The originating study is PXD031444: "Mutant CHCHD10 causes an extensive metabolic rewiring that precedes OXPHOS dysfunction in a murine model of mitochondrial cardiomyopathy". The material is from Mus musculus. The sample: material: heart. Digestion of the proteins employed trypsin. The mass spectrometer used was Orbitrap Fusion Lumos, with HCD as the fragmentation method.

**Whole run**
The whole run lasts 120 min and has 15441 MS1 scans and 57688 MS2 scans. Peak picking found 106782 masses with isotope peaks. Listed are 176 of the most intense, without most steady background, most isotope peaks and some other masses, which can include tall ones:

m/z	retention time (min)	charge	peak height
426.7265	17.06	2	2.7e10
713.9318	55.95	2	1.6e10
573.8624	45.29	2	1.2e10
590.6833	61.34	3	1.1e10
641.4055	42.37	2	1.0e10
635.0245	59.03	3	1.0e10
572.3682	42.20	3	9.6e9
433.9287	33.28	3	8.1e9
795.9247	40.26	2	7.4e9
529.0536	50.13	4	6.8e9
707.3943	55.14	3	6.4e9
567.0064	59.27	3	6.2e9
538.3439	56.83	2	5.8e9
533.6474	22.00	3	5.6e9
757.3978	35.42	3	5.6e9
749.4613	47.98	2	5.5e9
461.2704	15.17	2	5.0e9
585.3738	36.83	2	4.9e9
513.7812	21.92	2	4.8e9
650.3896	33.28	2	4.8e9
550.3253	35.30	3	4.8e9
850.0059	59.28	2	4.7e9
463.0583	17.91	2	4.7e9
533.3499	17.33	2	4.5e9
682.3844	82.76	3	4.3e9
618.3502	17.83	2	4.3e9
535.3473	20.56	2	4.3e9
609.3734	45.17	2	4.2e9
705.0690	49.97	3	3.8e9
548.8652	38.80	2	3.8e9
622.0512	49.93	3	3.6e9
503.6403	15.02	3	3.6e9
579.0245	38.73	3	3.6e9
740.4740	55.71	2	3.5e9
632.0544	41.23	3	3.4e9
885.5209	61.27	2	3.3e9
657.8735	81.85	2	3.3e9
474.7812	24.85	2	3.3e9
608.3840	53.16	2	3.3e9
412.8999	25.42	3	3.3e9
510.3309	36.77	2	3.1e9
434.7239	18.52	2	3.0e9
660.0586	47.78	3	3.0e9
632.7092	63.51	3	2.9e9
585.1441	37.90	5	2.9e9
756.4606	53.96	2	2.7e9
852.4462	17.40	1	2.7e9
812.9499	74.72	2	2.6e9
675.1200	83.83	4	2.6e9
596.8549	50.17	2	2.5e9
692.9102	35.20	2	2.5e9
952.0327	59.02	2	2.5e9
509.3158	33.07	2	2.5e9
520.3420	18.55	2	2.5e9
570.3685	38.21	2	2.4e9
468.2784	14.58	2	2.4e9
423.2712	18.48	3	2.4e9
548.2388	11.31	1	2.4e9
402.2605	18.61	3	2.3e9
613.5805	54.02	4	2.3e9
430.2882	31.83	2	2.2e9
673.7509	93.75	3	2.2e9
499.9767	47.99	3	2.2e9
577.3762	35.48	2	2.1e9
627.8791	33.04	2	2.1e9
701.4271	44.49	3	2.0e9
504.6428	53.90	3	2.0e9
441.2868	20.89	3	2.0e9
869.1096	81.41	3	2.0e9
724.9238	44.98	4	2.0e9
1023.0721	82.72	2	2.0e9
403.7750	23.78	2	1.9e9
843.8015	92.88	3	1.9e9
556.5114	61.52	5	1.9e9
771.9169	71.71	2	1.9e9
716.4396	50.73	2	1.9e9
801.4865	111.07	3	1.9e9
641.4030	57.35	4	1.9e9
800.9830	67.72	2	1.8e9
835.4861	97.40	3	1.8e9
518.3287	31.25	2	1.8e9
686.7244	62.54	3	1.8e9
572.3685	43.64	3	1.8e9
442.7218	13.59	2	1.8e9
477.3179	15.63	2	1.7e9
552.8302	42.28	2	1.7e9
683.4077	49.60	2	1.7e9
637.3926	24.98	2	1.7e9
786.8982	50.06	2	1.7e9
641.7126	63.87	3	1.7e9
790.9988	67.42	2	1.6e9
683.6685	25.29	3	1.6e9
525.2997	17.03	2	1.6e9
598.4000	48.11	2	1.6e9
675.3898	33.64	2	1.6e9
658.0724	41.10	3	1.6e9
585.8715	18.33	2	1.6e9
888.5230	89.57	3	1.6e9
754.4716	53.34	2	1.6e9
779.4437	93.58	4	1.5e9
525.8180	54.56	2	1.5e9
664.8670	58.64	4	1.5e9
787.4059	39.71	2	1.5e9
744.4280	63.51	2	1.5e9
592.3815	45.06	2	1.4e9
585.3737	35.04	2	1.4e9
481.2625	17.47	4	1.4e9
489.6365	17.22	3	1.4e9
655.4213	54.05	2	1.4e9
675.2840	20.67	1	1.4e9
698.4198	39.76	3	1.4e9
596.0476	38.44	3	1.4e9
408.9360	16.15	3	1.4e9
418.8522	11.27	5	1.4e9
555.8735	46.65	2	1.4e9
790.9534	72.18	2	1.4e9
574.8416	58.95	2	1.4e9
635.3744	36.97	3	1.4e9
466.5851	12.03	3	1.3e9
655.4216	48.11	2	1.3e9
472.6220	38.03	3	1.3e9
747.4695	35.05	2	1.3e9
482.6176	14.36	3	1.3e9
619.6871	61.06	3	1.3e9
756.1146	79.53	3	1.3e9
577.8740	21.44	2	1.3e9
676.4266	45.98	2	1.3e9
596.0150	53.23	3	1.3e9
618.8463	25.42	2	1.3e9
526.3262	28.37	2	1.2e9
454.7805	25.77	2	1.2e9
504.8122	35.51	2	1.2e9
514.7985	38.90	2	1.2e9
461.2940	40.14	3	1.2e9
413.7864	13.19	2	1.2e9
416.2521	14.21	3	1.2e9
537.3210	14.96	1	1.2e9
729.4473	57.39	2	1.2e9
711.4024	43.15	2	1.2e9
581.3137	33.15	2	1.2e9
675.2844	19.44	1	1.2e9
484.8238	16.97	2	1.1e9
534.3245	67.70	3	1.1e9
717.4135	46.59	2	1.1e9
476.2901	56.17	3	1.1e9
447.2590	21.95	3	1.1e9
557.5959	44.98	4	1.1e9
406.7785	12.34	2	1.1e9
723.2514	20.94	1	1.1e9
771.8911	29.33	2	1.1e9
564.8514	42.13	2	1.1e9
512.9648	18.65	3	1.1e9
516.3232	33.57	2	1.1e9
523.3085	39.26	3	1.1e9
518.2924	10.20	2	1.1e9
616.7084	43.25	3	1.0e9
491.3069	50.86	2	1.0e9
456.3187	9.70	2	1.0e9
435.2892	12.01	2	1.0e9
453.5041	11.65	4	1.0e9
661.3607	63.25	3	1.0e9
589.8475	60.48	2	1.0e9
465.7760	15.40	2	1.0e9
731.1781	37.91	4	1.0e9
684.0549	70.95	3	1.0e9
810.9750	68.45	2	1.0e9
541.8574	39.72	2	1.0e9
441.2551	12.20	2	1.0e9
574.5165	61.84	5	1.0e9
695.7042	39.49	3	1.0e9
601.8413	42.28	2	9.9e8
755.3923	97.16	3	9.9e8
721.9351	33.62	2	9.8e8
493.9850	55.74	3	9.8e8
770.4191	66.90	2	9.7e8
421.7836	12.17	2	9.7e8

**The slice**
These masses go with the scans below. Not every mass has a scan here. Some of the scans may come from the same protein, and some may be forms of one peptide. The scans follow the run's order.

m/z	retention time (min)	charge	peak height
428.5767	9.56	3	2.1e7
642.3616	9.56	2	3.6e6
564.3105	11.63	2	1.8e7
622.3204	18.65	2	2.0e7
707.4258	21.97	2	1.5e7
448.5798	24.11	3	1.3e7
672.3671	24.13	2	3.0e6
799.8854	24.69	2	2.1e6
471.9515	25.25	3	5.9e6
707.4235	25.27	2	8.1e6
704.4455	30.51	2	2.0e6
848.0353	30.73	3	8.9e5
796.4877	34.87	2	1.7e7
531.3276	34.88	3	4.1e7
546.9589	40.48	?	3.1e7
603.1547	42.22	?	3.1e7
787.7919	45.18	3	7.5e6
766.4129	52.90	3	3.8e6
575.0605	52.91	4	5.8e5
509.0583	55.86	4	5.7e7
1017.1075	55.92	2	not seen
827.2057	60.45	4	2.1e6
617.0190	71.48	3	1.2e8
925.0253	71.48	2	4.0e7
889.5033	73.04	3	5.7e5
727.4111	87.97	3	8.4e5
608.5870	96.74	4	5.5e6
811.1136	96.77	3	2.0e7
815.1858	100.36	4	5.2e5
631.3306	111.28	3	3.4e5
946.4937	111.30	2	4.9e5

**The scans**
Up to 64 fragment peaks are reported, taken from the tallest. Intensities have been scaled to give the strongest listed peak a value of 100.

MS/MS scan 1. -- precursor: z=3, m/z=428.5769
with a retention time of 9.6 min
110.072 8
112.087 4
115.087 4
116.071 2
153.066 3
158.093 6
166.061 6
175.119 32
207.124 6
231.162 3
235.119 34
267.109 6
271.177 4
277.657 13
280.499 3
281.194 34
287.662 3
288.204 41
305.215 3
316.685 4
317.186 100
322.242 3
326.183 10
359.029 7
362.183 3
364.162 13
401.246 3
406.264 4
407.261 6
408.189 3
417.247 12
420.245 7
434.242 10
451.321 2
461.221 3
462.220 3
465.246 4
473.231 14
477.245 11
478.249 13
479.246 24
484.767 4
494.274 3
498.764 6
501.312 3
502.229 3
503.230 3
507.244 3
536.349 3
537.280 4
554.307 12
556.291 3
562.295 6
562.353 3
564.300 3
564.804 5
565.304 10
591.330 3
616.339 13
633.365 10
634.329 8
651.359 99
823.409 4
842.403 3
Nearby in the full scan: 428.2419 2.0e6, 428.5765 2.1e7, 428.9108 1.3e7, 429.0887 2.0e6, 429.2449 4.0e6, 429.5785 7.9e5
Peak annotations: 317.19 -> b3++, 651.36 -> y5, 288.20 -> y2, 235.12 -> internal-PH, 175.12 -> y1, 277.66 -> y4++, 616.34 -> b3-NH3, 364.16 -> internal-PHE, 554.31 -> y4, 417.25 -> y3, 477.25 -> internal-PHEL, 633.37 -> b3, 326.18 -> y5++, 434.24 -> b5++, 634.33 -> y5-NH3, 110.07 -> Imm-H, 158.09 -> y1-NH3, 207.12 -> internal-PH-CO, 267.11 -> internal-HE, 498.76 -> b6++, 537.28 -> y4-NH3, 112.09 -> Imm-R-NH3, 823.41 -> y7, 271.18 -> y2-NH3, 305.22 -> intact tag, 231.16 -> b1++, 501.31 -> b2-NH3
Ranked matches:
* [TMTpro]-RGDPHELR - confident
Protein: Electrogenic aspartate/glutamate antiporter SLC25A12, mitochondrial (Slc25a12, Q8BH59)

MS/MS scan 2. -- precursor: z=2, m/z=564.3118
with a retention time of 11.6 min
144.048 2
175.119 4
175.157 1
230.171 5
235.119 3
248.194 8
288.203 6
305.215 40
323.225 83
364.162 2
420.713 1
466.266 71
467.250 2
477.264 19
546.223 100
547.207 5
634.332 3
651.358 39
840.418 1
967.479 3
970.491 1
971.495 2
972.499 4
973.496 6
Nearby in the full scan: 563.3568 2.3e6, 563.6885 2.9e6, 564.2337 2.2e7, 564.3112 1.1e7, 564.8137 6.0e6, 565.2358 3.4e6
Relative to scan 1, the neutral mass is about 156.10 Da lighter. Recurring here: scan 1's y1, y2 and y5. Moved by the same mass, divided by the ion's charge: that scan's b3 to 477.26 (b2 here), b6++ to 420.71 (b5++ here).
Peak annotations: 305.22 -> intact tag, 651.36 -> y5, 477.26 -> b2, 288.20 -> y2, 175.12 -> y1, 634.33 -> y5-NH3, 840.42 -> b5, 420.71 -> b5++
Ranked matches:
* [TMTpro]-GDPHELR - confident
Protein: Electrogenic aspartate/glutamate antiporter SLC25A12, mitochondrial (Slc25a12, Q8BH59)

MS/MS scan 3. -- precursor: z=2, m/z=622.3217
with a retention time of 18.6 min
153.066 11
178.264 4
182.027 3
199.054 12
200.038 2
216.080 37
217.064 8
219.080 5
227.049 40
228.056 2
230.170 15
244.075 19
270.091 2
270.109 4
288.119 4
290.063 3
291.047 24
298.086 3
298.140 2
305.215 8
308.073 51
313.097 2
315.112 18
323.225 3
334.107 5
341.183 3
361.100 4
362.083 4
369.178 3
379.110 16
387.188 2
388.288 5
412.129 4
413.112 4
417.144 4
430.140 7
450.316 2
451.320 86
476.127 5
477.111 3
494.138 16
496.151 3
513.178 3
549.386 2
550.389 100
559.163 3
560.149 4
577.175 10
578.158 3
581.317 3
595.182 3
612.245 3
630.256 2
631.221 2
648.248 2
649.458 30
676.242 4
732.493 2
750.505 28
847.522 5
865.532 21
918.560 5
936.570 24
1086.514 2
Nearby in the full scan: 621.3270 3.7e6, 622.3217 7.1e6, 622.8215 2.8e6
Peak annotations: 550.39 -> y2, 451.32 -> y1, 308.07 -> b2, 649.46 -> y3, 750.51 -> y4, 936.57 -> y6, 865.53 -> y5, 244.08 -> b2-CH4SO, 315.11 -> b3-CH4SO, 379.11 -> b3, 494.14 -> b4, 577.18 -> b5-H2O, 305.22 -> intact tag, 430.14 -> b4-CH4SO, 476.13 -> b4-H2O, 219.08 -> internal-M[Oxidation]A, 847.52 -> y5-H2O, 918.56 -> y6-H2O, 334.11 -> internal-M[Oxidation]AD, 270.11 -> internal-ADT-H2O, 288.12 -> internal-ADT, 361.10 -> b3-H2O, 676.24 -> b6-H2O, 595.18 -> b5, 290.06 -> b2-H2O, 630.26 -> b6-CH4SO, 732.49 -> y4-H2O, 387.19 -> internal-ADTV
Ranked matches:
* C[Carbamidomethyl]M[Oxidation]ADTVVK[TMTpro] - confident
Protein: MICOS complex subunit Mic10 (Micos10, Q7TNS2)

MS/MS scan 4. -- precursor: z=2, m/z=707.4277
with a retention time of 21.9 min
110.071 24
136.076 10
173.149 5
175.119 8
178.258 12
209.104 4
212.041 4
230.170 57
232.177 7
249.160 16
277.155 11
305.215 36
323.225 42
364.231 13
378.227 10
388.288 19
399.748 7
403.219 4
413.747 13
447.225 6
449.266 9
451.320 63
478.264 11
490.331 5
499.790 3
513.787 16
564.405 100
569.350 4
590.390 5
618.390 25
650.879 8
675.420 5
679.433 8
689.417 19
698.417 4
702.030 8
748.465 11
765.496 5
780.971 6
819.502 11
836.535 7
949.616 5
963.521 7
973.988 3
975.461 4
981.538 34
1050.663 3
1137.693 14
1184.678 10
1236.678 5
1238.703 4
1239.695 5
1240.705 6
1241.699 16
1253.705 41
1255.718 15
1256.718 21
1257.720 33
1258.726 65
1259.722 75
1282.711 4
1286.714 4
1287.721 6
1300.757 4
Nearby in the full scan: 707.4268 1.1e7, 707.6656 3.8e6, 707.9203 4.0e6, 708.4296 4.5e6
Peak annotations: 451.32 -> y1, 305.22 -> intact tag, 249.16 -> a2, 1137.69 -> y8, 748.47 -> y4-NH3, 819.50 -> y5-NH3, 277.16 -> b2, 136.08 -> Imm-Y, 650.88 -> y9++, 836.54 -> y5, 963.52 -> b9, 447.23 -> b4-H2O, 765.50 -> y4, 590.39 -> y2-NH3, 949.62 -> y6, 698.42 -> precursor-H2O++, 1300.76 -> y9, 569.35 -> y8++, 1050.66 -> y7
Ranked matches:
* IYSTLAGTRK[TMTpro] - confident
Protein: Electrogenic aspartate/glutamate antiporter SLC25A12, mitochondrial (Slc25a12, Q8BH59)

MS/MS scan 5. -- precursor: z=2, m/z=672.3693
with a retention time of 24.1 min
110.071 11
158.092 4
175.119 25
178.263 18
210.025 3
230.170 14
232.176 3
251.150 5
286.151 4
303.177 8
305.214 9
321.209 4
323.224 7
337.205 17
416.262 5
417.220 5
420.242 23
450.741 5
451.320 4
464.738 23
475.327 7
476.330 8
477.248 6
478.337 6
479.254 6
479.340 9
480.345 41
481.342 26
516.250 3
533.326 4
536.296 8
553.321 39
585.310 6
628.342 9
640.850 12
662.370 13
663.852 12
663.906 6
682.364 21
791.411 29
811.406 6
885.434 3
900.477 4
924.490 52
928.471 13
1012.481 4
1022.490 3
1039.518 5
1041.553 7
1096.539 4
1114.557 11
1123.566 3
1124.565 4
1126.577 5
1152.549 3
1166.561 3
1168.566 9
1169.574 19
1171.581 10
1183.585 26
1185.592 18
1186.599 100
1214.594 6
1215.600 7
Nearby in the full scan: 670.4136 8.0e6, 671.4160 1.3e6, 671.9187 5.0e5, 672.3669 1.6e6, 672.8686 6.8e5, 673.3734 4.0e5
Peak annotations: 924.49 -> y7, 553.32 -> y4, 791.41 -> b4, 175.12 -> y1, 464.74 -> b5++, 420.24 -> b1, 682.36 -> y5, 662.37 -> b3, 928.47 -> b5, 663.85 -> precursor-NH3++, 110.07 -> Imm-H, 305.21 -> intact tag, 303.18 -> y2, 536.30 -> y4-NH3, 1041.55 -> b6, 585.31 -> b7++, 811.41 -> y6, 416.26 -> y3, 286.15 -> y2-NH3, 533.33 -> b2, 158.09 -> y1-NH3, 900.48 -> a5
Ranked matches:
* [TMTpro]-DIEEHLQR - confident
Protein: E3 ubiquitin-protein ligase CHIP (Stub1, Q9WUD1)

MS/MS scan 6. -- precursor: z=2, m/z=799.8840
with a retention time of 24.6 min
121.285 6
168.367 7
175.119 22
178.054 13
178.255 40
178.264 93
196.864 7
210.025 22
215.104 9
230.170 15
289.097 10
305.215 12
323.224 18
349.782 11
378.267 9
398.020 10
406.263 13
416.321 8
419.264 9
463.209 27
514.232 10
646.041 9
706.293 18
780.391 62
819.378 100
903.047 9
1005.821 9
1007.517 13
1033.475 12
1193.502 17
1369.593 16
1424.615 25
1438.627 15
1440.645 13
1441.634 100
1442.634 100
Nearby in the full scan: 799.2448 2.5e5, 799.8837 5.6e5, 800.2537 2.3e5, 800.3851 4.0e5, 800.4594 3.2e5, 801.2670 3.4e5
Peak annotations: 819.38 -> y6, 780.39 -> b4, 463.21 -> y3, 175.12 -> y1, 706.29 -> y5, 1193.50 -> y9, 1007.52 -> b6, 406.26 -> b1, 305.22 -> intact tag, 1033.48 -> y8, 378.27 -> a1
Ranked matches:
* [TMTpro]-TC[Carbamidomethyl]VDINEC[Carbamidomethyl]QR - confident
Protein: Fibulin-1 (Fbln1, Q08879)

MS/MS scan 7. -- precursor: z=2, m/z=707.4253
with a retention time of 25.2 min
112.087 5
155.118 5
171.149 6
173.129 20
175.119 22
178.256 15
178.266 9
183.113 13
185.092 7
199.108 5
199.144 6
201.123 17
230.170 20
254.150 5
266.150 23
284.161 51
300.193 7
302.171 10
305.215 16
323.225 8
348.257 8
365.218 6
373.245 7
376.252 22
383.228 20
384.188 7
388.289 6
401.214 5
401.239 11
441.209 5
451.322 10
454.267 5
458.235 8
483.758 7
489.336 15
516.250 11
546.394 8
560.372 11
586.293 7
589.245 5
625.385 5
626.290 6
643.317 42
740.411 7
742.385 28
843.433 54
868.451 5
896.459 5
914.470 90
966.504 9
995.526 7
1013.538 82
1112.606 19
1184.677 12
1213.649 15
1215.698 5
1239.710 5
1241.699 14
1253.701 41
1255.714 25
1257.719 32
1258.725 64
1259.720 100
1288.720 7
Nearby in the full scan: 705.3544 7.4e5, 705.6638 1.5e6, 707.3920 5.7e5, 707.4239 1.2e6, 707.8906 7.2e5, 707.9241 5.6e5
Peak annotations: none
Ranked matches: no confident match

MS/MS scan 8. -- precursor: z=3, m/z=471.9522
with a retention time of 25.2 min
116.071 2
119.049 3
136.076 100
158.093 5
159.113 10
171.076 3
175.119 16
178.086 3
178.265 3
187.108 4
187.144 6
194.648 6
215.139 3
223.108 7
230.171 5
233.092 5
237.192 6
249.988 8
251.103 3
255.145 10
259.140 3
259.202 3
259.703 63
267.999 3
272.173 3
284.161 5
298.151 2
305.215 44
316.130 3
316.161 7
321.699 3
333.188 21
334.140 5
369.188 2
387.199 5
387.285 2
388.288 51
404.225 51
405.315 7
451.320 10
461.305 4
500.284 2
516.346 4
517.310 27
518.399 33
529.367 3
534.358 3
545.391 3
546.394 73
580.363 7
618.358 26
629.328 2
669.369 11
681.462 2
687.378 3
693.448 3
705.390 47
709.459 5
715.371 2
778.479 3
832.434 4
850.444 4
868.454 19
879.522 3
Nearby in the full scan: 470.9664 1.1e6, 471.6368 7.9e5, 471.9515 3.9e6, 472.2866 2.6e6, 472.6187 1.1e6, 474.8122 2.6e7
Peak annotations: 136.08 -> Imm-Y, 546.39 -> b2, 404.23 -> y4, 705.39 -> y7, 305.22 -> intact tag, 518.40 -> a2, 517.31 -> y5, 618.36 -> y6, 333.19 -> y3, 868.45 -> y8, 175.12 -> y1, 405.32 -> a1, 223.11 -> internal-YS-CO, 316.16 -> y3-NH3, 187.14 -> internal-TL-CO, 709.46 -> b3, 233.09 -> internal-YS-H2O, 387.20 -> y4-NH3, 158.09 -> y1-NH3, 850.44 -> y8-H2O, 259.14 -> y2-NH3, 215.14 -> internal-TL, 778.48 -> b4-H2O, 687.38 -> y7-H2O, 251.10 -> internal-YS, 529.37 -> b2-NH3, 879.52 -> b5-H2O, 500.28 -> y5-NH3, 681.46 -> a3
Ranked matches:
* K[TMTpro]IYSTLAGTR - tentative
* [TMTpro]-KIYSTLAGTR - tentative
Protein: Electrogenic aspartate/glutamate antiporter SLC25A12, mitochondrial (Slc25a12, Q8BH59)

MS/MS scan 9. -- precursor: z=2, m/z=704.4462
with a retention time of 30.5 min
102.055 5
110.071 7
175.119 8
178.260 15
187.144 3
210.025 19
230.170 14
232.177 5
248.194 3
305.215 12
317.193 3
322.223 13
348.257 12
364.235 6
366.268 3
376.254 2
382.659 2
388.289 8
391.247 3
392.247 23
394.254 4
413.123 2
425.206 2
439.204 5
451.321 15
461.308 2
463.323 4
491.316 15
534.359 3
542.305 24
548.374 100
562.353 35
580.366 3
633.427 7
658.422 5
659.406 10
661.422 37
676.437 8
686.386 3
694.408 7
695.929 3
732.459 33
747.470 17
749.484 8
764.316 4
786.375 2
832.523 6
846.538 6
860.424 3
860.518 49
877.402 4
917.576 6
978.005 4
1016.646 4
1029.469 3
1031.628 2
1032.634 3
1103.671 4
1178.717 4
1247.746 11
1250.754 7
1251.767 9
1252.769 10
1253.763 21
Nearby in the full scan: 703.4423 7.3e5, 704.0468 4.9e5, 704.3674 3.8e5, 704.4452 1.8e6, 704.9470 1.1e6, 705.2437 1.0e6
Peak annotations: 548.37 -> y2, 860.52 -> b6, 661.42 -> b4, 562.35 -> b3, 732.46 -> b5, 392.25 -> b1, 747.47 -> y4, 491.32 -> b2, 451.32 -> y1, 305.22 -> intact tag, 659.41 -> y3-NH3, 676.44 -> y3, 633.43 -> a4, 846.54 -> y5, 917.58 -> y6, 832.52 -> a6, 658.42 -> y3-H2O, 1016.65 -> y7, 463.32 -> a2, 534.36 -> a3, 695.93 -> precursor-NH3++
Ranked matches:
* [TMTpro]-SVAVAQPK[TMTpro] - confident
Protein: Electrogenic aspartate/glutamate antiporter SLC25A12, mitochondrial (Slc25a12, Q8BH59)

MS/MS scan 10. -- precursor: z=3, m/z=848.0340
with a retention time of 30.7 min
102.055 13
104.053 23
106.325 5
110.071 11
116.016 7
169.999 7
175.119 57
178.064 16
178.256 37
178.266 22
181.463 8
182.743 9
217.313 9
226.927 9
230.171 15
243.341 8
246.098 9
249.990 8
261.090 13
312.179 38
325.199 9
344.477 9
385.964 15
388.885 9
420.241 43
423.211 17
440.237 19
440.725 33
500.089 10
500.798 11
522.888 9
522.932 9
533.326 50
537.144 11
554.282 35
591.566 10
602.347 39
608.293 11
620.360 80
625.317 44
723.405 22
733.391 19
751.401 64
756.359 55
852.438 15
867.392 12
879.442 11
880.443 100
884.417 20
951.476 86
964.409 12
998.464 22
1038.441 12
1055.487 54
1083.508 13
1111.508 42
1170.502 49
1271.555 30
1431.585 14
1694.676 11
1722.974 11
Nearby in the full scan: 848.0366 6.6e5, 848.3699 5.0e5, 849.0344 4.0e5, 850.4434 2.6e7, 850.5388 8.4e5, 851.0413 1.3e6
Peak annotations: 880.44 -> b5, 951.48 -> b6, 620.36 -> b3, 751.40 -> b4, 175.12 -> y1, 756.36 -> y6, 1055.49 -> y9, 533.33 -> b2, 1170.50 -> y10, 625.32 -> y5, 420.24 -> b1, 1111.51 -> b7, 602.35 -> b3-H2O, 312.18 -> y2, 554.28 -> y4, 1271.56 -> b8, 104.05 -> Imm-M, 998.46 -> y8, 723.41 -> a4, 884.42 -> y7, 733.39 -> b4-H2O, 440.24 -> y3, 423.21 -> y3-NH3, 1431.59 -> y12, 102.06 -> Imm-E, 261.09 -> internal-ME, 867.39 -> y7-NH3, 608.29 -> y5-NH3, 537.14 -> internal-C[Carbamidomethyl]C[Carbamidomethyl]TD, 110.07 -> Imm-H
Ranked matches:
* [TMTpro]-DISMEAC[Carbamidomethyl]C[Carbamidomethyl]TDGNQMANQHR - confident
Protein: Fibulin-1 (Fbln1, Q08879)

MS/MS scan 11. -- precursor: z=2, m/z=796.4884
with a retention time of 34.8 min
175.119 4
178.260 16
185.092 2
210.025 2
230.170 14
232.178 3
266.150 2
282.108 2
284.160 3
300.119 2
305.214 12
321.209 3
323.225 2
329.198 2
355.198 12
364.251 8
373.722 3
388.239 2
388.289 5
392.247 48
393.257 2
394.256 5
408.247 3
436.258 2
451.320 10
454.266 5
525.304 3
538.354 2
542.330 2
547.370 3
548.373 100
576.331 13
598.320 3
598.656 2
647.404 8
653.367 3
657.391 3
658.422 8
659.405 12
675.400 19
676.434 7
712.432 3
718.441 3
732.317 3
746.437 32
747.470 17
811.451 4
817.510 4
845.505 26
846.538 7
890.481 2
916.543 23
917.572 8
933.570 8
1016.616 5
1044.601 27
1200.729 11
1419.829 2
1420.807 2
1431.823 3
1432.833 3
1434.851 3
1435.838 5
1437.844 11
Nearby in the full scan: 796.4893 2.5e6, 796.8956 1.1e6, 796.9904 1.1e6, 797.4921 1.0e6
Against scan 9, this peptide measures about 184.08 Da heavier. The peaks in common include scan 9's b1, y1, y2, y3, y4, y5 and y6. Shifted by that mass: scan 9's b2 to 675.40 (b4 here), b3 to 746.44 (b5 here), b4 to 845.51 (b6 here), b5 to 916.54 (b7 here), b6 to 1044.60 (b8 here).
Peak annotations: 548.37 -> y2, 392.25 -> b1, 746.44 -> b5, 1044.60 -> b8, 845.51 -> b6, 916.54 -> b7, 675.40 -> b4, 747.47 -> y4, 576.33 -> b3, 355.20 -> internal-PSVA, 659.41 -> y3-NH3, 305.21 -> intact tag, 1200.73 -> y9, 451.32 -> y1, 364.25 -> a1, 917.57 -> y6, 658.42 -> y3-H2O, 647.40 -> a4, 676.43 -> y3, 846.54 -> y5, 454.27 -> internal-PSVAV, 817.51 -> a6, 525.30 -> internal-PSVAVA, 657.39 -> b4-H2O, 718.44 -> a5, 284.16 -> internal-PSV, 266.15 -> internal-PSV-H2O, 185.09 -> internal-PS
Ranked matches:
* [TMTpro]-SPSVAVAQPK[TMTpro] - confident
Protein: Electrogenic aspartate/glutamate antiporter SLC25A12, mitochondrial (Slc25a12, Q8BH59)

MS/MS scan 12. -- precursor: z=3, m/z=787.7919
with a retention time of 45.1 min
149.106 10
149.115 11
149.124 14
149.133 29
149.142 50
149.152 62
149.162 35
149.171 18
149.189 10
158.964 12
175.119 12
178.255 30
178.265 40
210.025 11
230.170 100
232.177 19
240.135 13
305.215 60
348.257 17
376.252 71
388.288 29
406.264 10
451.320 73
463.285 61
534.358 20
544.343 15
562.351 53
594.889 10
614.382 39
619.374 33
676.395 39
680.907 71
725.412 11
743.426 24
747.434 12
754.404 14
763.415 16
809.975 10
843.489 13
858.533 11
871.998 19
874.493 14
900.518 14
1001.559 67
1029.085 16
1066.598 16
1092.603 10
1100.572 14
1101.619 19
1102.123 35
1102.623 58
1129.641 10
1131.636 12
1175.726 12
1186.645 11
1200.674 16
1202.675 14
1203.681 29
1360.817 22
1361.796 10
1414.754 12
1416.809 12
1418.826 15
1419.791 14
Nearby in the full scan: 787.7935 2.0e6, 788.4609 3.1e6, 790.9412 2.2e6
Peak annotations: 451.32 -> y1, 376.25 -> b1, 680.91 -> y6++, 1001.56 -> b8, 463.29 -> b2, 305.22 -> intact tag, 562.35 -> b3, 614.38 -> y2, 676.40 -> b5, 619.37 -> b4, 743.43 -> y3, 1360.82 -> y6, 534.36 -> a3, 872.00 -> y10++, 348.26 -> a1, 544.34 -> b3-H2O, 874.49 -> b12++, 900.52 -> y11++, 843.49 -> y9++, 747.43 -> internal-GQK[TMTpro]E, 1175.73 -> y4, 725.41 -> y3-H2O, 1186.65 -> b10, 809.98 -> b11++
Ranked matches:
* [TMTpro]-ASVGGPLDGQK[TMTpro]EYK[TMTpro] - confident
Protein: Palladin (Palld, Q9ET54)

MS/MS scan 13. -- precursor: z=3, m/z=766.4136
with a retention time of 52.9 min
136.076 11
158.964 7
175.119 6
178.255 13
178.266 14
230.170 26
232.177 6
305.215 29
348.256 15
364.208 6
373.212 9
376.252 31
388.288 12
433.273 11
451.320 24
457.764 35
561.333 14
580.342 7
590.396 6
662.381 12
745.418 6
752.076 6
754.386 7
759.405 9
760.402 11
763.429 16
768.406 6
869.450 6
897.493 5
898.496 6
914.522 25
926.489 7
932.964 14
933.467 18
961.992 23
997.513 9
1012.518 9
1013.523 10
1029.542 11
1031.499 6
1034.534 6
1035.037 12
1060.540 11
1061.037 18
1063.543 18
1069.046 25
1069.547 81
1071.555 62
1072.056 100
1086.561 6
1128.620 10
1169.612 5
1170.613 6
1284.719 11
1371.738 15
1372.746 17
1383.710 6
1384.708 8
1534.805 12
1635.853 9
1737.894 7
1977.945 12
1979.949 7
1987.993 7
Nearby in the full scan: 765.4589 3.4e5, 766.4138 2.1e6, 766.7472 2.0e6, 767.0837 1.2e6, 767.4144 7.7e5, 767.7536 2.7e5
Peak annotations: 457.76 -> y4++, 376.25 -> b1, 305.22 -> intact tag, 914.52 -> y4, 451.32 -> y1, 1372.75 -> y9 iso1, 763.43 -> b5, 348.26 -> a1, 1371.74 -> y9, 561.33 -> b3, 1534.81 -> y10, 662.38 -> b4, 433.27 -> b2, 136.08 -> Imm-Y, 1029.54 -> y5, 760.40 -> precursor-H2O+++, 1128.62 -> y6, 1013.52 -> b7, 1635.85 -> y11, 1012.52 -> y5-NH3, 1384.71 -> b11 iso1, 926.49 -> b6, 1383.71 -> b11, 1170.61 -> b9 iso1, 898.50 -> a6, 590.40 -> y2-NH3, 745.42 -> b5-H2O, 1169.61 -> b9, 897.49 -> y4-NH3
Ranked matches:
* [TMTpro]-AGQTTYSGVVDC[Carbamidomethyl]FRK[TMTpro] - confident
Protein: Electrogenic aspartate/glutamate antiporter SLC25A12, mitochondrial (Slc25a12, Q8BH59)

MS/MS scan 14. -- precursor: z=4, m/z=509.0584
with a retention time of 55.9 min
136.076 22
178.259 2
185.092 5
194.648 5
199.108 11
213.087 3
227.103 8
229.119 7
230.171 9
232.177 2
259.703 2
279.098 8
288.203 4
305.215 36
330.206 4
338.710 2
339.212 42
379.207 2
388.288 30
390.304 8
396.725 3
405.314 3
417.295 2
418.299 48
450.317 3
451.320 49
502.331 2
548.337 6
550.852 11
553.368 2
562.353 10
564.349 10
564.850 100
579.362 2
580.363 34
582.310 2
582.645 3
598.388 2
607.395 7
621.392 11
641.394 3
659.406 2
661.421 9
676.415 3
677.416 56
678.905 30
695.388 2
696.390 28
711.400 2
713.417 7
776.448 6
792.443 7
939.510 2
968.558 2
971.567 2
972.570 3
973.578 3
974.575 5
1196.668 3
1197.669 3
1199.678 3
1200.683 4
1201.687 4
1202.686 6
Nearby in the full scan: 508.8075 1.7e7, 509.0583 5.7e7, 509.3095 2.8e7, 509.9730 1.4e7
Peak annotations: 564.85 -> b4++, 677.42 -> y3, 451.32 -> y1, 418.30 -> b1, 339.21 -> y3++, 305.22 -> intact tag, 580.36 -> y2, 678.91 -> b6++, 696.39 -> b3, 136.08 -> Imm-Y, 621.39 -> b5++, 199.11 -> internal-PE-CO, 562.35 -> y2-H2O, 661.42 -> internal-DK[TMTpro]I, 390.30 -> a1, 279.10 -> internal-YD, 227.10 -> internal-PE, 229.12 -> internal-ID, 792.44 -> y4, 776.45 -> internal-DK[TMTpro]ID, 548.34 -> internal-DK[TMTpro], 185.09 -> internal-DP-CO, 330.21 -> y3-H2O++, 213.09 -> internal-DP, 396.73 -> y4++, 711.40 -> internal-YDK[TMTpro], 659.41 -> y3-H2O, 553.37 -> a2
Ranked matches:
* [TMTpro]-LYDK[TMTpro]IDPEK[TMTpro] - confident
Protein: Acyl carrier protein, mitochondrial (Ndufab1, Q9CR21)

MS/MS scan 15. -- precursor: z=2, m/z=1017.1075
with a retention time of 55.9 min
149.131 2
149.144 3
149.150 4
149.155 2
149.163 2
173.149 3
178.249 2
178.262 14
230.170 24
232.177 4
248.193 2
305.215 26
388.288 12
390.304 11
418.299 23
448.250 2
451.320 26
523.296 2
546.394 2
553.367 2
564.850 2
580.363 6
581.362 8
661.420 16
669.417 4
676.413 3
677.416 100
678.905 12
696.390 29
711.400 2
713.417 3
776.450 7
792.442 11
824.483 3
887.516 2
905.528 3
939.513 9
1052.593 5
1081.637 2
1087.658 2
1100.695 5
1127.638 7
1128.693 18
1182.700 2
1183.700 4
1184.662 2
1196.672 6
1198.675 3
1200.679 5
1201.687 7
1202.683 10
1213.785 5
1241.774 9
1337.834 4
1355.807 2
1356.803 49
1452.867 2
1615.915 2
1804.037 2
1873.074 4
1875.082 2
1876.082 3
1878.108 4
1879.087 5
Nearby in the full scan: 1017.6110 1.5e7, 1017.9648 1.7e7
The same neutral mass as scan 14, in a different charge state and at about the same time. Shared peaks include scan 14's b1, b3, b4++, b6++, y1, y2, y3 and y4.
Peak annotations: 677.42 -> y3, 1356.80 -> b6, 696.39 -> b3, 451.32 -> y1, 305.22 -> intact tag, 418.30 -> b1, 1128.69 -> b4, 661.42 -> internal-DK[TMTpro]I, 678.91 -> b6++, 792.44 -> y4, 390.30 -> a1, 1241.77 -> b5, 581.36 -> b2, 776.45 -> internal-DK[TMTpro]ID, 580.36 -> y2, 1213.79 -> a5, 1100.70 -> a4, 669.42 -> y6++, 1337.83 -> y6, 905.53 -> y5, 824.48 -> internal-YDK[TMTpro]I, 564.85 -> b4++, 1615.92 -> y8, 887.52 -> y5-H2O, 711.40 -> internal-YDK[TMTpro], 546.39 -> internal-K[TMTpro]I, 553.37 -> a2, 1452.87 -> y7
Ranked matches:
* [TMTpro]-LYDK[TMTpro]IDPEK[TMTpro] - confident
Protein: Acyl carrier protein, mitochondrial (Ndufab1, Q9CR21)

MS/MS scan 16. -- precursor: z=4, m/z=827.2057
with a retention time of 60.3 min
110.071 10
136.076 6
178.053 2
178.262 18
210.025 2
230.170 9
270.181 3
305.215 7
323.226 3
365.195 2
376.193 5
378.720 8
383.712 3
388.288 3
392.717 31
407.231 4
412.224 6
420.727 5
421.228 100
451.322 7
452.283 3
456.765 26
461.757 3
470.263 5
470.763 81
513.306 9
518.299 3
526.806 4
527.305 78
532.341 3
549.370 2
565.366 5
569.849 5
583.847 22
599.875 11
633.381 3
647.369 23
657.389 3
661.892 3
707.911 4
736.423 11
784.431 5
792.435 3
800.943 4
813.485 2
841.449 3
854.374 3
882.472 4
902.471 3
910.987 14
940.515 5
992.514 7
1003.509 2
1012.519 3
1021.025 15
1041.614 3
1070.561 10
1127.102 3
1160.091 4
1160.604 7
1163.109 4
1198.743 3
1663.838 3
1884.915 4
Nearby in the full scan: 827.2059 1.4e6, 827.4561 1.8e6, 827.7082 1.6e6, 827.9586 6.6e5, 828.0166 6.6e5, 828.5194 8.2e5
Peak annotations: 421.23 -> b5++, 470.76 -> b6++, 527.31 -> b7++, 392.72 -> b4++, 647.37 -> b3, 583.85 -> b8++, 1021.03 -> y13++, 910.99 -> y11++, 599.88 -> y5++, 736.42 -> y8++, 1070.56 -> y14++, 110.07 -> Imm-H, 305.22 -> intact tag, 451.32 -> y1, 992.51 -> y12++, 136.08 -> Imm-Y, 412.22 -> b5-H2O++, 565.37 -> y2, 940.52 -> b6, 784.43 -> b4, 882.47 -> y10++, 707.91 -> y7++, 800.94 -> y9++, 661.89 -> b10++, 1012.52 -> y13-NH3++, 841.45 -> b5, 1198.74 -> y5, 657.39 -> y6++, 633.38 -> b9++, 532.34 -> b2, 461.76 -> b6-H2O++, 1127.10 -> y15++, 902.47 -> y11-NH3++, 383.71 -> b4-H2O++, 270.18 -> internal-GVL, 518.30 -> b7-H2O++, 792.44 -> y9-NH3++
Ranked matches:
* [TMTpro]-NLDHGVLLVGYGYEGTDSNK[TMTpro]NK[TMTpro] - confident
Protein: Procathepsin L (Ctsl, P06797)

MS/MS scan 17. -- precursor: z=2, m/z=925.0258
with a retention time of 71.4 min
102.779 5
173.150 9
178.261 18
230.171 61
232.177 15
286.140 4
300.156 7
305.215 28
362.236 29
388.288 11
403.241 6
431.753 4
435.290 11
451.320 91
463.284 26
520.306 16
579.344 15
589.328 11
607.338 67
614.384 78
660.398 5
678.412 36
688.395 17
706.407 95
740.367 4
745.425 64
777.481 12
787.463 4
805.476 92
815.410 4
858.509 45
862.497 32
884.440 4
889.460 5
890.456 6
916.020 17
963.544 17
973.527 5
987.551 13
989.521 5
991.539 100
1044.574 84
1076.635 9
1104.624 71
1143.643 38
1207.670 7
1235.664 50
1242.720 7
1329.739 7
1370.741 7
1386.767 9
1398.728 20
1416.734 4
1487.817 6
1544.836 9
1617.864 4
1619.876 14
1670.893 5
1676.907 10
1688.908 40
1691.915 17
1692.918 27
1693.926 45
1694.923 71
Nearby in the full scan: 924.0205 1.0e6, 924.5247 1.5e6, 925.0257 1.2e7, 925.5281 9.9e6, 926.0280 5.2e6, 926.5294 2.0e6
Peak annotations: 991.54 -> b8, 706.41 -> b5, 805.48 -> b6, 451.32 -> y1, 1044.57 -> y6, 614.38 -> y2, 1104.62 -> b9, 607.34 -> b4, 745.43 -> y3, 1235.66 -> b10, 858.51 -> y4, 1143.64 -> y7, 678.41 -> a5, 862.50 -> b7, 362.24 -> b1, 305.22 -> intact tag, 463.28 -> b2, 1398.73 -> b11, 963.54 -> a8, 916.02 -> precursor-H2O++, 688.40 -> b5-H2O, 520.31 -> b3, 579.34 -> a4, 987.55 -> y5, 777.48 -> a6, 435.29 -> a2, 589.33 -> b4-H2O, 1076.64 -> a9, 1386.77 -> y10, 1242.72 -> y8, 300.16 -> internal-GEL, 1370.74 -> a11, 1207.67 -> a10, 1329.74 -> y9, 1487.82 -> y11, 973.53 -> b8-H2O, 787.46 -> b6-H2O, 286.14 -> internal-VGE
Ranked matches:
* [TMTpro]-GTGSVVGELMYK[TMTpro] - confident
Protein: Electrogenic aspartate/glutamate antiporter SLC25A12, mitochondrial (Slc25a12, Q8BH59)

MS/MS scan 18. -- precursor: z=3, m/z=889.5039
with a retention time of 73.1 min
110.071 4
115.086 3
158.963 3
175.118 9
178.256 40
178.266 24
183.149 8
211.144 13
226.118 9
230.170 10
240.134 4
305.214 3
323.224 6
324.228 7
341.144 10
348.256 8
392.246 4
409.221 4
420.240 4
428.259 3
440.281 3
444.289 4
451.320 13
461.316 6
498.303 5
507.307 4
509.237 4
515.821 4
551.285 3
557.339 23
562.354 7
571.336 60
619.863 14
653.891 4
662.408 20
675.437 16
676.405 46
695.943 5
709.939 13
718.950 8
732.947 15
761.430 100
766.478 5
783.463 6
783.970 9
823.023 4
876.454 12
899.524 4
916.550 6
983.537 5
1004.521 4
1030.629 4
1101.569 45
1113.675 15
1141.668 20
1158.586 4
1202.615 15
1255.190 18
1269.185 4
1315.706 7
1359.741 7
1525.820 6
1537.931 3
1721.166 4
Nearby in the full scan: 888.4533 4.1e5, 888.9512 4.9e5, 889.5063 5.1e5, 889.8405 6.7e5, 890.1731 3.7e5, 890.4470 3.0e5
Peak annotations: 761.43 -> y7, 571.34 -> b8++, 676.41 -> b10++, 1101.57 -> y10, 1141.67 -> b8, 1113.68 -> a8, 732.95 -> b11++, 1202.62 -> y11, 619.86 -> b9++, 211.14 -> internal-PL, 876.45 -> y8, 341.14 -> internal-PQD, 226.12 -> internal-PQ, 175.12 -> y1, 783.97 -> b12++ iso1, 183.15 -> internal-PL-CO, 1315.71 -> y12, 324.23 -> internal-PLL, 916.55 -> b6, 461.32 -> b1, 1525.82 -> y14, 783.46 -> b12++, 498.30 -> b7-H2O++, 240.13 -> internal-PAA, 1004.52 -> y9, 899.52 -> b6-NH3, 509.24 -> internal-PQDPA, 507.31 -> b7++, 409.22 -> y3, 305.21 -> intact tag, 551.29 -> y10++
Ranked matches:
* [TMTpro]-RPGTLSPQPLLTPQDPAALSFR - confident
Protein: Purkinje cell protein 2 (Pcp2, P12660)

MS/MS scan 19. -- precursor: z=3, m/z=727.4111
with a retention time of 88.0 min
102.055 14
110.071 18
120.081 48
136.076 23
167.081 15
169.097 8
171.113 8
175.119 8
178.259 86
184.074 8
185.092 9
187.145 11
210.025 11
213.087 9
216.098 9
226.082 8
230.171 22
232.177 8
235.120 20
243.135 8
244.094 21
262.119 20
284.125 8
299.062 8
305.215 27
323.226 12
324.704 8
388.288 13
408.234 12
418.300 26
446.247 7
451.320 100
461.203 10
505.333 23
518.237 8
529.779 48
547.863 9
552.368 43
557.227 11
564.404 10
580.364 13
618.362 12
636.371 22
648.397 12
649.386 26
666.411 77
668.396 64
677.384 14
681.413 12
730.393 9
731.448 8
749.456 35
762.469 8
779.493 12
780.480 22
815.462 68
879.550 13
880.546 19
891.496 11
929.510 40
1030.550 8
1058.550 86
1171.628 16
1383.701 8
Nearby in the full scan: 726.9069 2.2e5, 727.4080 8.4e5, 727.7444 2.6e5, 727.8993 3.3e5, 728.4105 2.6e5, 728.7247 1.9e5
Peak annotations: 451.32 -> y1, 1058.55 -> b6, 666.41 -> y3, 815.46 -> b4, 668.40 -> b3, 120.08 -> Imm-F, 552.37 -> y2, 929.51 -> b5, 305.22 -> intact tag, 649.39 -> y3-NH3, 418.30 -> b1, 136.08 -> Imm-Y, 505.33 -> b2, 244.09 -> internal-NE, 262.12 -> internal-FN, 880.55 -> y5, 1171.63 -> b7, 102.06 -> Imm-E, 648.40 -> y3-H2O, 779.49 -> y4, 216.10 -> internal-NT, 226.08 -> internal-NE-H2O, 243.14 -> internal-EL, 762.47 -> y4-NH3, 1383.70 -> b9-H2O, 324.70 -> y3-H2O++, 1030.55 -> a6
Ranked matches:
* [TMTpro]-LSYFNELETINTK[TMTpro] - confident
Protein: Conserved oligomeric Golgi complex subunit 3 (Cog3, Q8CI04)

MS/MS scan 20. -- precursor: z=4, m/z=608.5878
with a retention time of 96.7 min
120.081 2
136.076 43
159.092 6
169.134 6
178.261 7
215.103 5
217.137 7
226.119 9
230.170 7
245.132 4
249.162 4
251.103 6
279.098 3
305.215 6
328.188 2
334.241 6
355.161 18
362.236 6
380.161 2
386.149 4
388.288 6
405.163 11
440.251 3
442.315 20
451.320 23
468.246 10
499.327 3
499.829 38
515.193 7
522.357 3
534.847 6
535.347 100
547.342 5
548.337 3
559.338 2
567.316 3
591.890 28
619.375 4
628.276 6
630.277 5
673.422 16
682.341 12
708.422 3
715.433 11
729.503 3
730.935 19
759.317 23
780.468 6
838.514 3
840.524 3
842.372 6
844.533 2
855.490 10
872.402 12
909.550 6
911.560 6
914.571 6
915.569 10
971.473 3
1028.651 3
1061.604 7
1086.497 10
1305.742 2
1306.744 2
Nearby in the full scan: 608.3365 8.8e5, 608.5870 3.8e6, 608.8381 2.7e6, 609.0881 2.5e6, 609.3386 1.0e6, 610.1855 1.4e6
Peak annotations: 535.35 -> y4++, 136.08 -> Imm-Y, 499.83 -> y3++, 591.89 -> y5++, 759.32 -> b6, 451.32 -> y1, 442.32 -> y2++, 730.94 -> y7++, 355.16 -> internal-PQE, 673.42 -> y6++, 872.40 -> b7, 682.34 -> internal-PQEIVD, 405.16 -> b3, 468.25 -> internal-PQEI, 1086.50 -> b9, 226.12 -> internal-PQ, 515.19 -> internal-C[Carbamidomethyl]PQE, 217.14 -> a2, 251.10 -> internal-DY-CO, 780.47 -> y8++, 305.22 -> intact tag, 630.28 -> b5, 215.10 -> internal-VD, 386.15 -> internal-C[Carbamidomethyl]PQ, 619.38 -> internal-ADK[TMTpro], 245.13 -> b2, 971.47 -> b8, 279.10 -> internal-DY, 567.32 -> internal-PQEIV, 548.34 -> internal-DK[TMTpro], 328.19 -> internal-IVD
Ranked matches:
* LMC[Carbamidomethyl]PQEIVDYIADK[TMTpro]K[TMTpro] - confident
Protein: Acyl carrier protein, mitochondrial (Ndufab1, Q9CR21)

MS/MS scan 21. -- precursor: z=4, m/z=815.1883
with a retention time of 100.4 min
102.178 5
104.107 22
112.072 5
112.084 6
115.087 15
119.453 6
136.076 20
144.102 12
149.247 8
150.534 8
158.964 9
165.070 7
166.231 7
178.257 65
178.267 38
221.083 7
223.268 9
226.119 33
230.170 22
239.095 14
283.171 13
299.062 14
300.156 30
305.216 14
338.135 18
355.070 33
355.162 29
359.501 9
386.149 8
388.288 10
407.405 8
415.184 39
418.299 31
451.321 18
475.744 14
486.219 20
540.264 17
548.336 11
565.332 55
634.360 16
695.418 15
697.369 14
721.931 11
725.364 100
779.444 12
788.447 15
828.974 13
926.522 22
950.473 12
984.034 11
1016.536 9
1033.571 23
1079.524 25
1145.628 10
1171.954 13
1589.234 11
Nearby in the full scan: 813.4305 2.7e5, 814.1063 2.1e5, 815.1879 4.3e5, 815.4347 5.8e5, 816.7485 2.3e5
Peak annotations: 725.36 -> b3, 565.33 -> b2, 418.30 -> b1, 300.16 -> internal-IAD, 355.16 -> internal-PQE, 1079.52 -> b6, 1033.57 -> y12++, 926.52 -> y10++, 136.08 -> Imm-Y, 788.45 -> y8++, 695.42 -> y6++, 697.37 -> a3, 305.22 -> intact tag, 950.47 -> b5, 779.44 -> y8-H2O++, 984.03 -> y11++, 1145.63 -> y14-H2O++, 386.15 -> internal-C[Carbamidomethyl]PQ
Ranked matches:
* [TMTpro]-LM[Oxidation]C[Carbamidomethyl]PQEIVDYIADK[TMTpro]K[TMTpro]DVYE - confident
Protein: Acyl carrier protein, mitochondrial (Ndufab1, Q9CR21)

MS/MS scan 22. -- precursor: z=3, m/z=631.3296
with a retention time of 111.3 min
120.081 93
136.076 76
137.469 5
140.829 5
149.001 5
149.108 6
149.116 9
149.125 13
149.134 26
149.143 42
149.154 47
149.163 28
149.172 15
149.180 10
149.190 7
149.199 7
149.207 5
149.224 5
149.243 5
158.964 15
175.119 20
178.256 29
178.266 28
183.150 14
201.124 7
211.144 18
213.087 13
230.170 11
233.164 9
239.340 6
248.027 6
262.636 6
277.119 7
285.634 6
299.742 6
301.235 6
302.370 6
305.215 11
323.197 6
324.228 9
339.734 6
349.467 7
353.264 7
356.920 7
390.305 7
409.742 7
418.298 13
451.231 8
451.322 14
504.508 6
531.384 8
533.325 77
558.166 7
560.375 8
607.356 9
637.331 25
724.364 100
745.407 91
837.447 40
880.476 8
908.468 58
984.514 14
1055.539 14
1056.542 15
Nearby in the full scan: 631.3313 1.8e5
Peak annotations: 724.36 -> y6, 120.08 -> Imm-F, 745.41 -> b4, 533.33 -> b2, 136.08 -> Imm-Y, 908.47 -> b5, 837.45 -> y7, 637.33 -> y5, 175.12 -> y1, 1056.54 -> b6 iso1, 1055.54 -> b6, 984.51 -> y8, 213.09 -> internal-DP, 418.30 -> b1, 305.22 -> intact tag, 880.48 -> a5, 451.23 -> y3, 201.12 -> internal-IS, 277.12 -> internal-FE, 390.31 -> a1
Ranked matches:
* [TMTpro]-LDPDYFISSVFER - confident
Protein: E3 ubiquitin-protein ligase UBR3 (Ubr3, Q5U430)

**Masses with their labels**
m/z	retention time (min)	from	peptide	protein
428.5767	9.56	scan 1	[TMTpro]-RGDPHELR	Slc25a12
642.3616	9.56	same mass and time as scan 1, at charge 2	[TMTpro]-RGDPHELR	Slc25a12
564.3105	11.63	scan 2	[TMTpro]-GDPHELR	Slc25a12
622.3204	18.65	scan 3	C[Carbamidomethyl]M[Oxidation]ADTVVK[TMTpro]	Micos10
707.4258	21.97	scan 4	IYSTLAGTRK[TMTpro]	Slc25a12
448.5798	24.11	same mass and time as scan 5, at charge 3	[TMTpro]-DIEEHLQR	Stub1
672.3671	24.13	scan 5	[TMTpro]-DIEEHLQR	Stub1
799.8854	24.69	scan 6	[TMTpro]-TC[Carbamidomethyl]VDINEC[Carbamidomethyl]QR	Fbln1
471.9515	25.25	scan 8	K[TMTpro]IYSTLAGTR (site uncertain)	Slc25a12
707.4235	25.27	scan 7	unlabelled	-
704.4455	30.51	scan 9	[TMTpro]-SVAVAQPK[TMTpro]	Slc25a12
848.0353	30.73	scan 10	[TMTpro]-DISMEAC[Carbamidomethyl]C[Carbamidomethyl]TDGNQMANQHR	Fbln1
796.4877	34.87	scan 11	[TMTpro]-SPSVAVAQPK[TMTpro]	Slc25a12
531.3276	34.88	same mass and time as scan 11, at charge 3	[TMTpro]-SPSVAVAQPK[TMTpro]	Slc25a12
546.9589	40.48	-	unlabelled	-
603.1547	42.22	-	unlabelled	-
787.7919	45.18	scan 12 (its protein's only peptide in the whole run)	[TMTpro]-ASVGGPLDGQK[TMTpro]EYK[TMTpro]	Palld (rests on one peptide)
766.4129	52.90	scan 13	[TMTpro]-AGQTTYSGVVDC[Carbamidomethyl]FRK[TMTpro]	Slc25a12
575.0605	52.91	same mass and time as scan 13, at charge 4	[TMTpro]-AGQTTYSGVVDC[Carbamidomethyl]FRK[TMTpro]	Slc25a12
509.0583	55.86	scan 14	[TMTpro]-LYDK[TMTpro]IDPEK[TMTpro]	Ndufab1
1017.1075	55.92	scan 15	[TMTpro]-LYDK[TMTpro]IDPEK[TMTpro]	Ndufab1
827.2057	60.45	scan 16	[TMTpro]-NLDHGVLLVGYGYEGTDSNK[TMTpro]NK[TMTpro]	Ctsl
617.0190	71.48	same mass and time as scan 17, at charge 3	[TMTpro]-GTGSVVGELMYK[TMTpro]	Slc25a12
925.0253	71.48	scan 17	[TMTpro]-GTGSVVGELMYK[TMTpro]	Slc25a12
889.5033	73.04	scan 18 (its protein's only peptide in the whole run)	[TMTpro]-RPGTLSPQPLLTPQDPAALSFR	Pcp2 (rests on one peptide)
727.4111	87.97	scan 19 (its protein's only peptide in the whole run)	[TMTpro]-LSYFNELETINTK[TMTpro]	Cog3 (rests on one peptide)
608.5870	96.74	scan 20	LMC[Carbamidomethyl]PQEIVDYIADK[TMTpro]K[TMTpro]	Ndufab1
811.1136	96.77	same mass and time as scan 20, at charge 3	LMC[Carbamidomethyl]PQEIVDYIADK[TMTpro]K[TMTpro]	Ndufab1
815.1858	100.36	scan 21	[TMTpro]-LM[Oxidation]C[Carbamidomethyl]PQEIVDYIADK[TMTpro]K[TMTpro]DVYE	Ndufab1
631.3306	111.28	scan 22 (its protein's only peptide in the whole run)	[TMTpro]-LDPDYFISSVFER	Ubr3 (rests on one peptide)
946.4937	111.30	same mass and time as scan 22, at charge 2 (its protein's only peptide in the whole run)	[TMTpro]-LDPDYFISSVFER	Ubr3 (rests on one peptide)

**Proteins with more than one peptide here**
- Scans 1, 2, 4, 8, 9, 11, 13 and 17: 8 peptides of Electrogenic aspartate/glutamate antiporter SLC25A12, mitochondrial (Slc25a12, Q8BH59). These scans cover residues 10-17, 234-244, 359-370, 552-566 and 662-671 of its 677 residues.
- Scans 6 and 10: 2 peptides of Fibulin-1 (Fbln1, Q08879). These scans cover residues 30-48 and 398-407 of its 705 residues.
- Scans 14, 15, 20 and 21: 3 peptides of Acyl carrier protein, mitochondrial (Ndufab1, Q9CR21). These scans cover residues 89-97 and 138-156 of its 156 residues.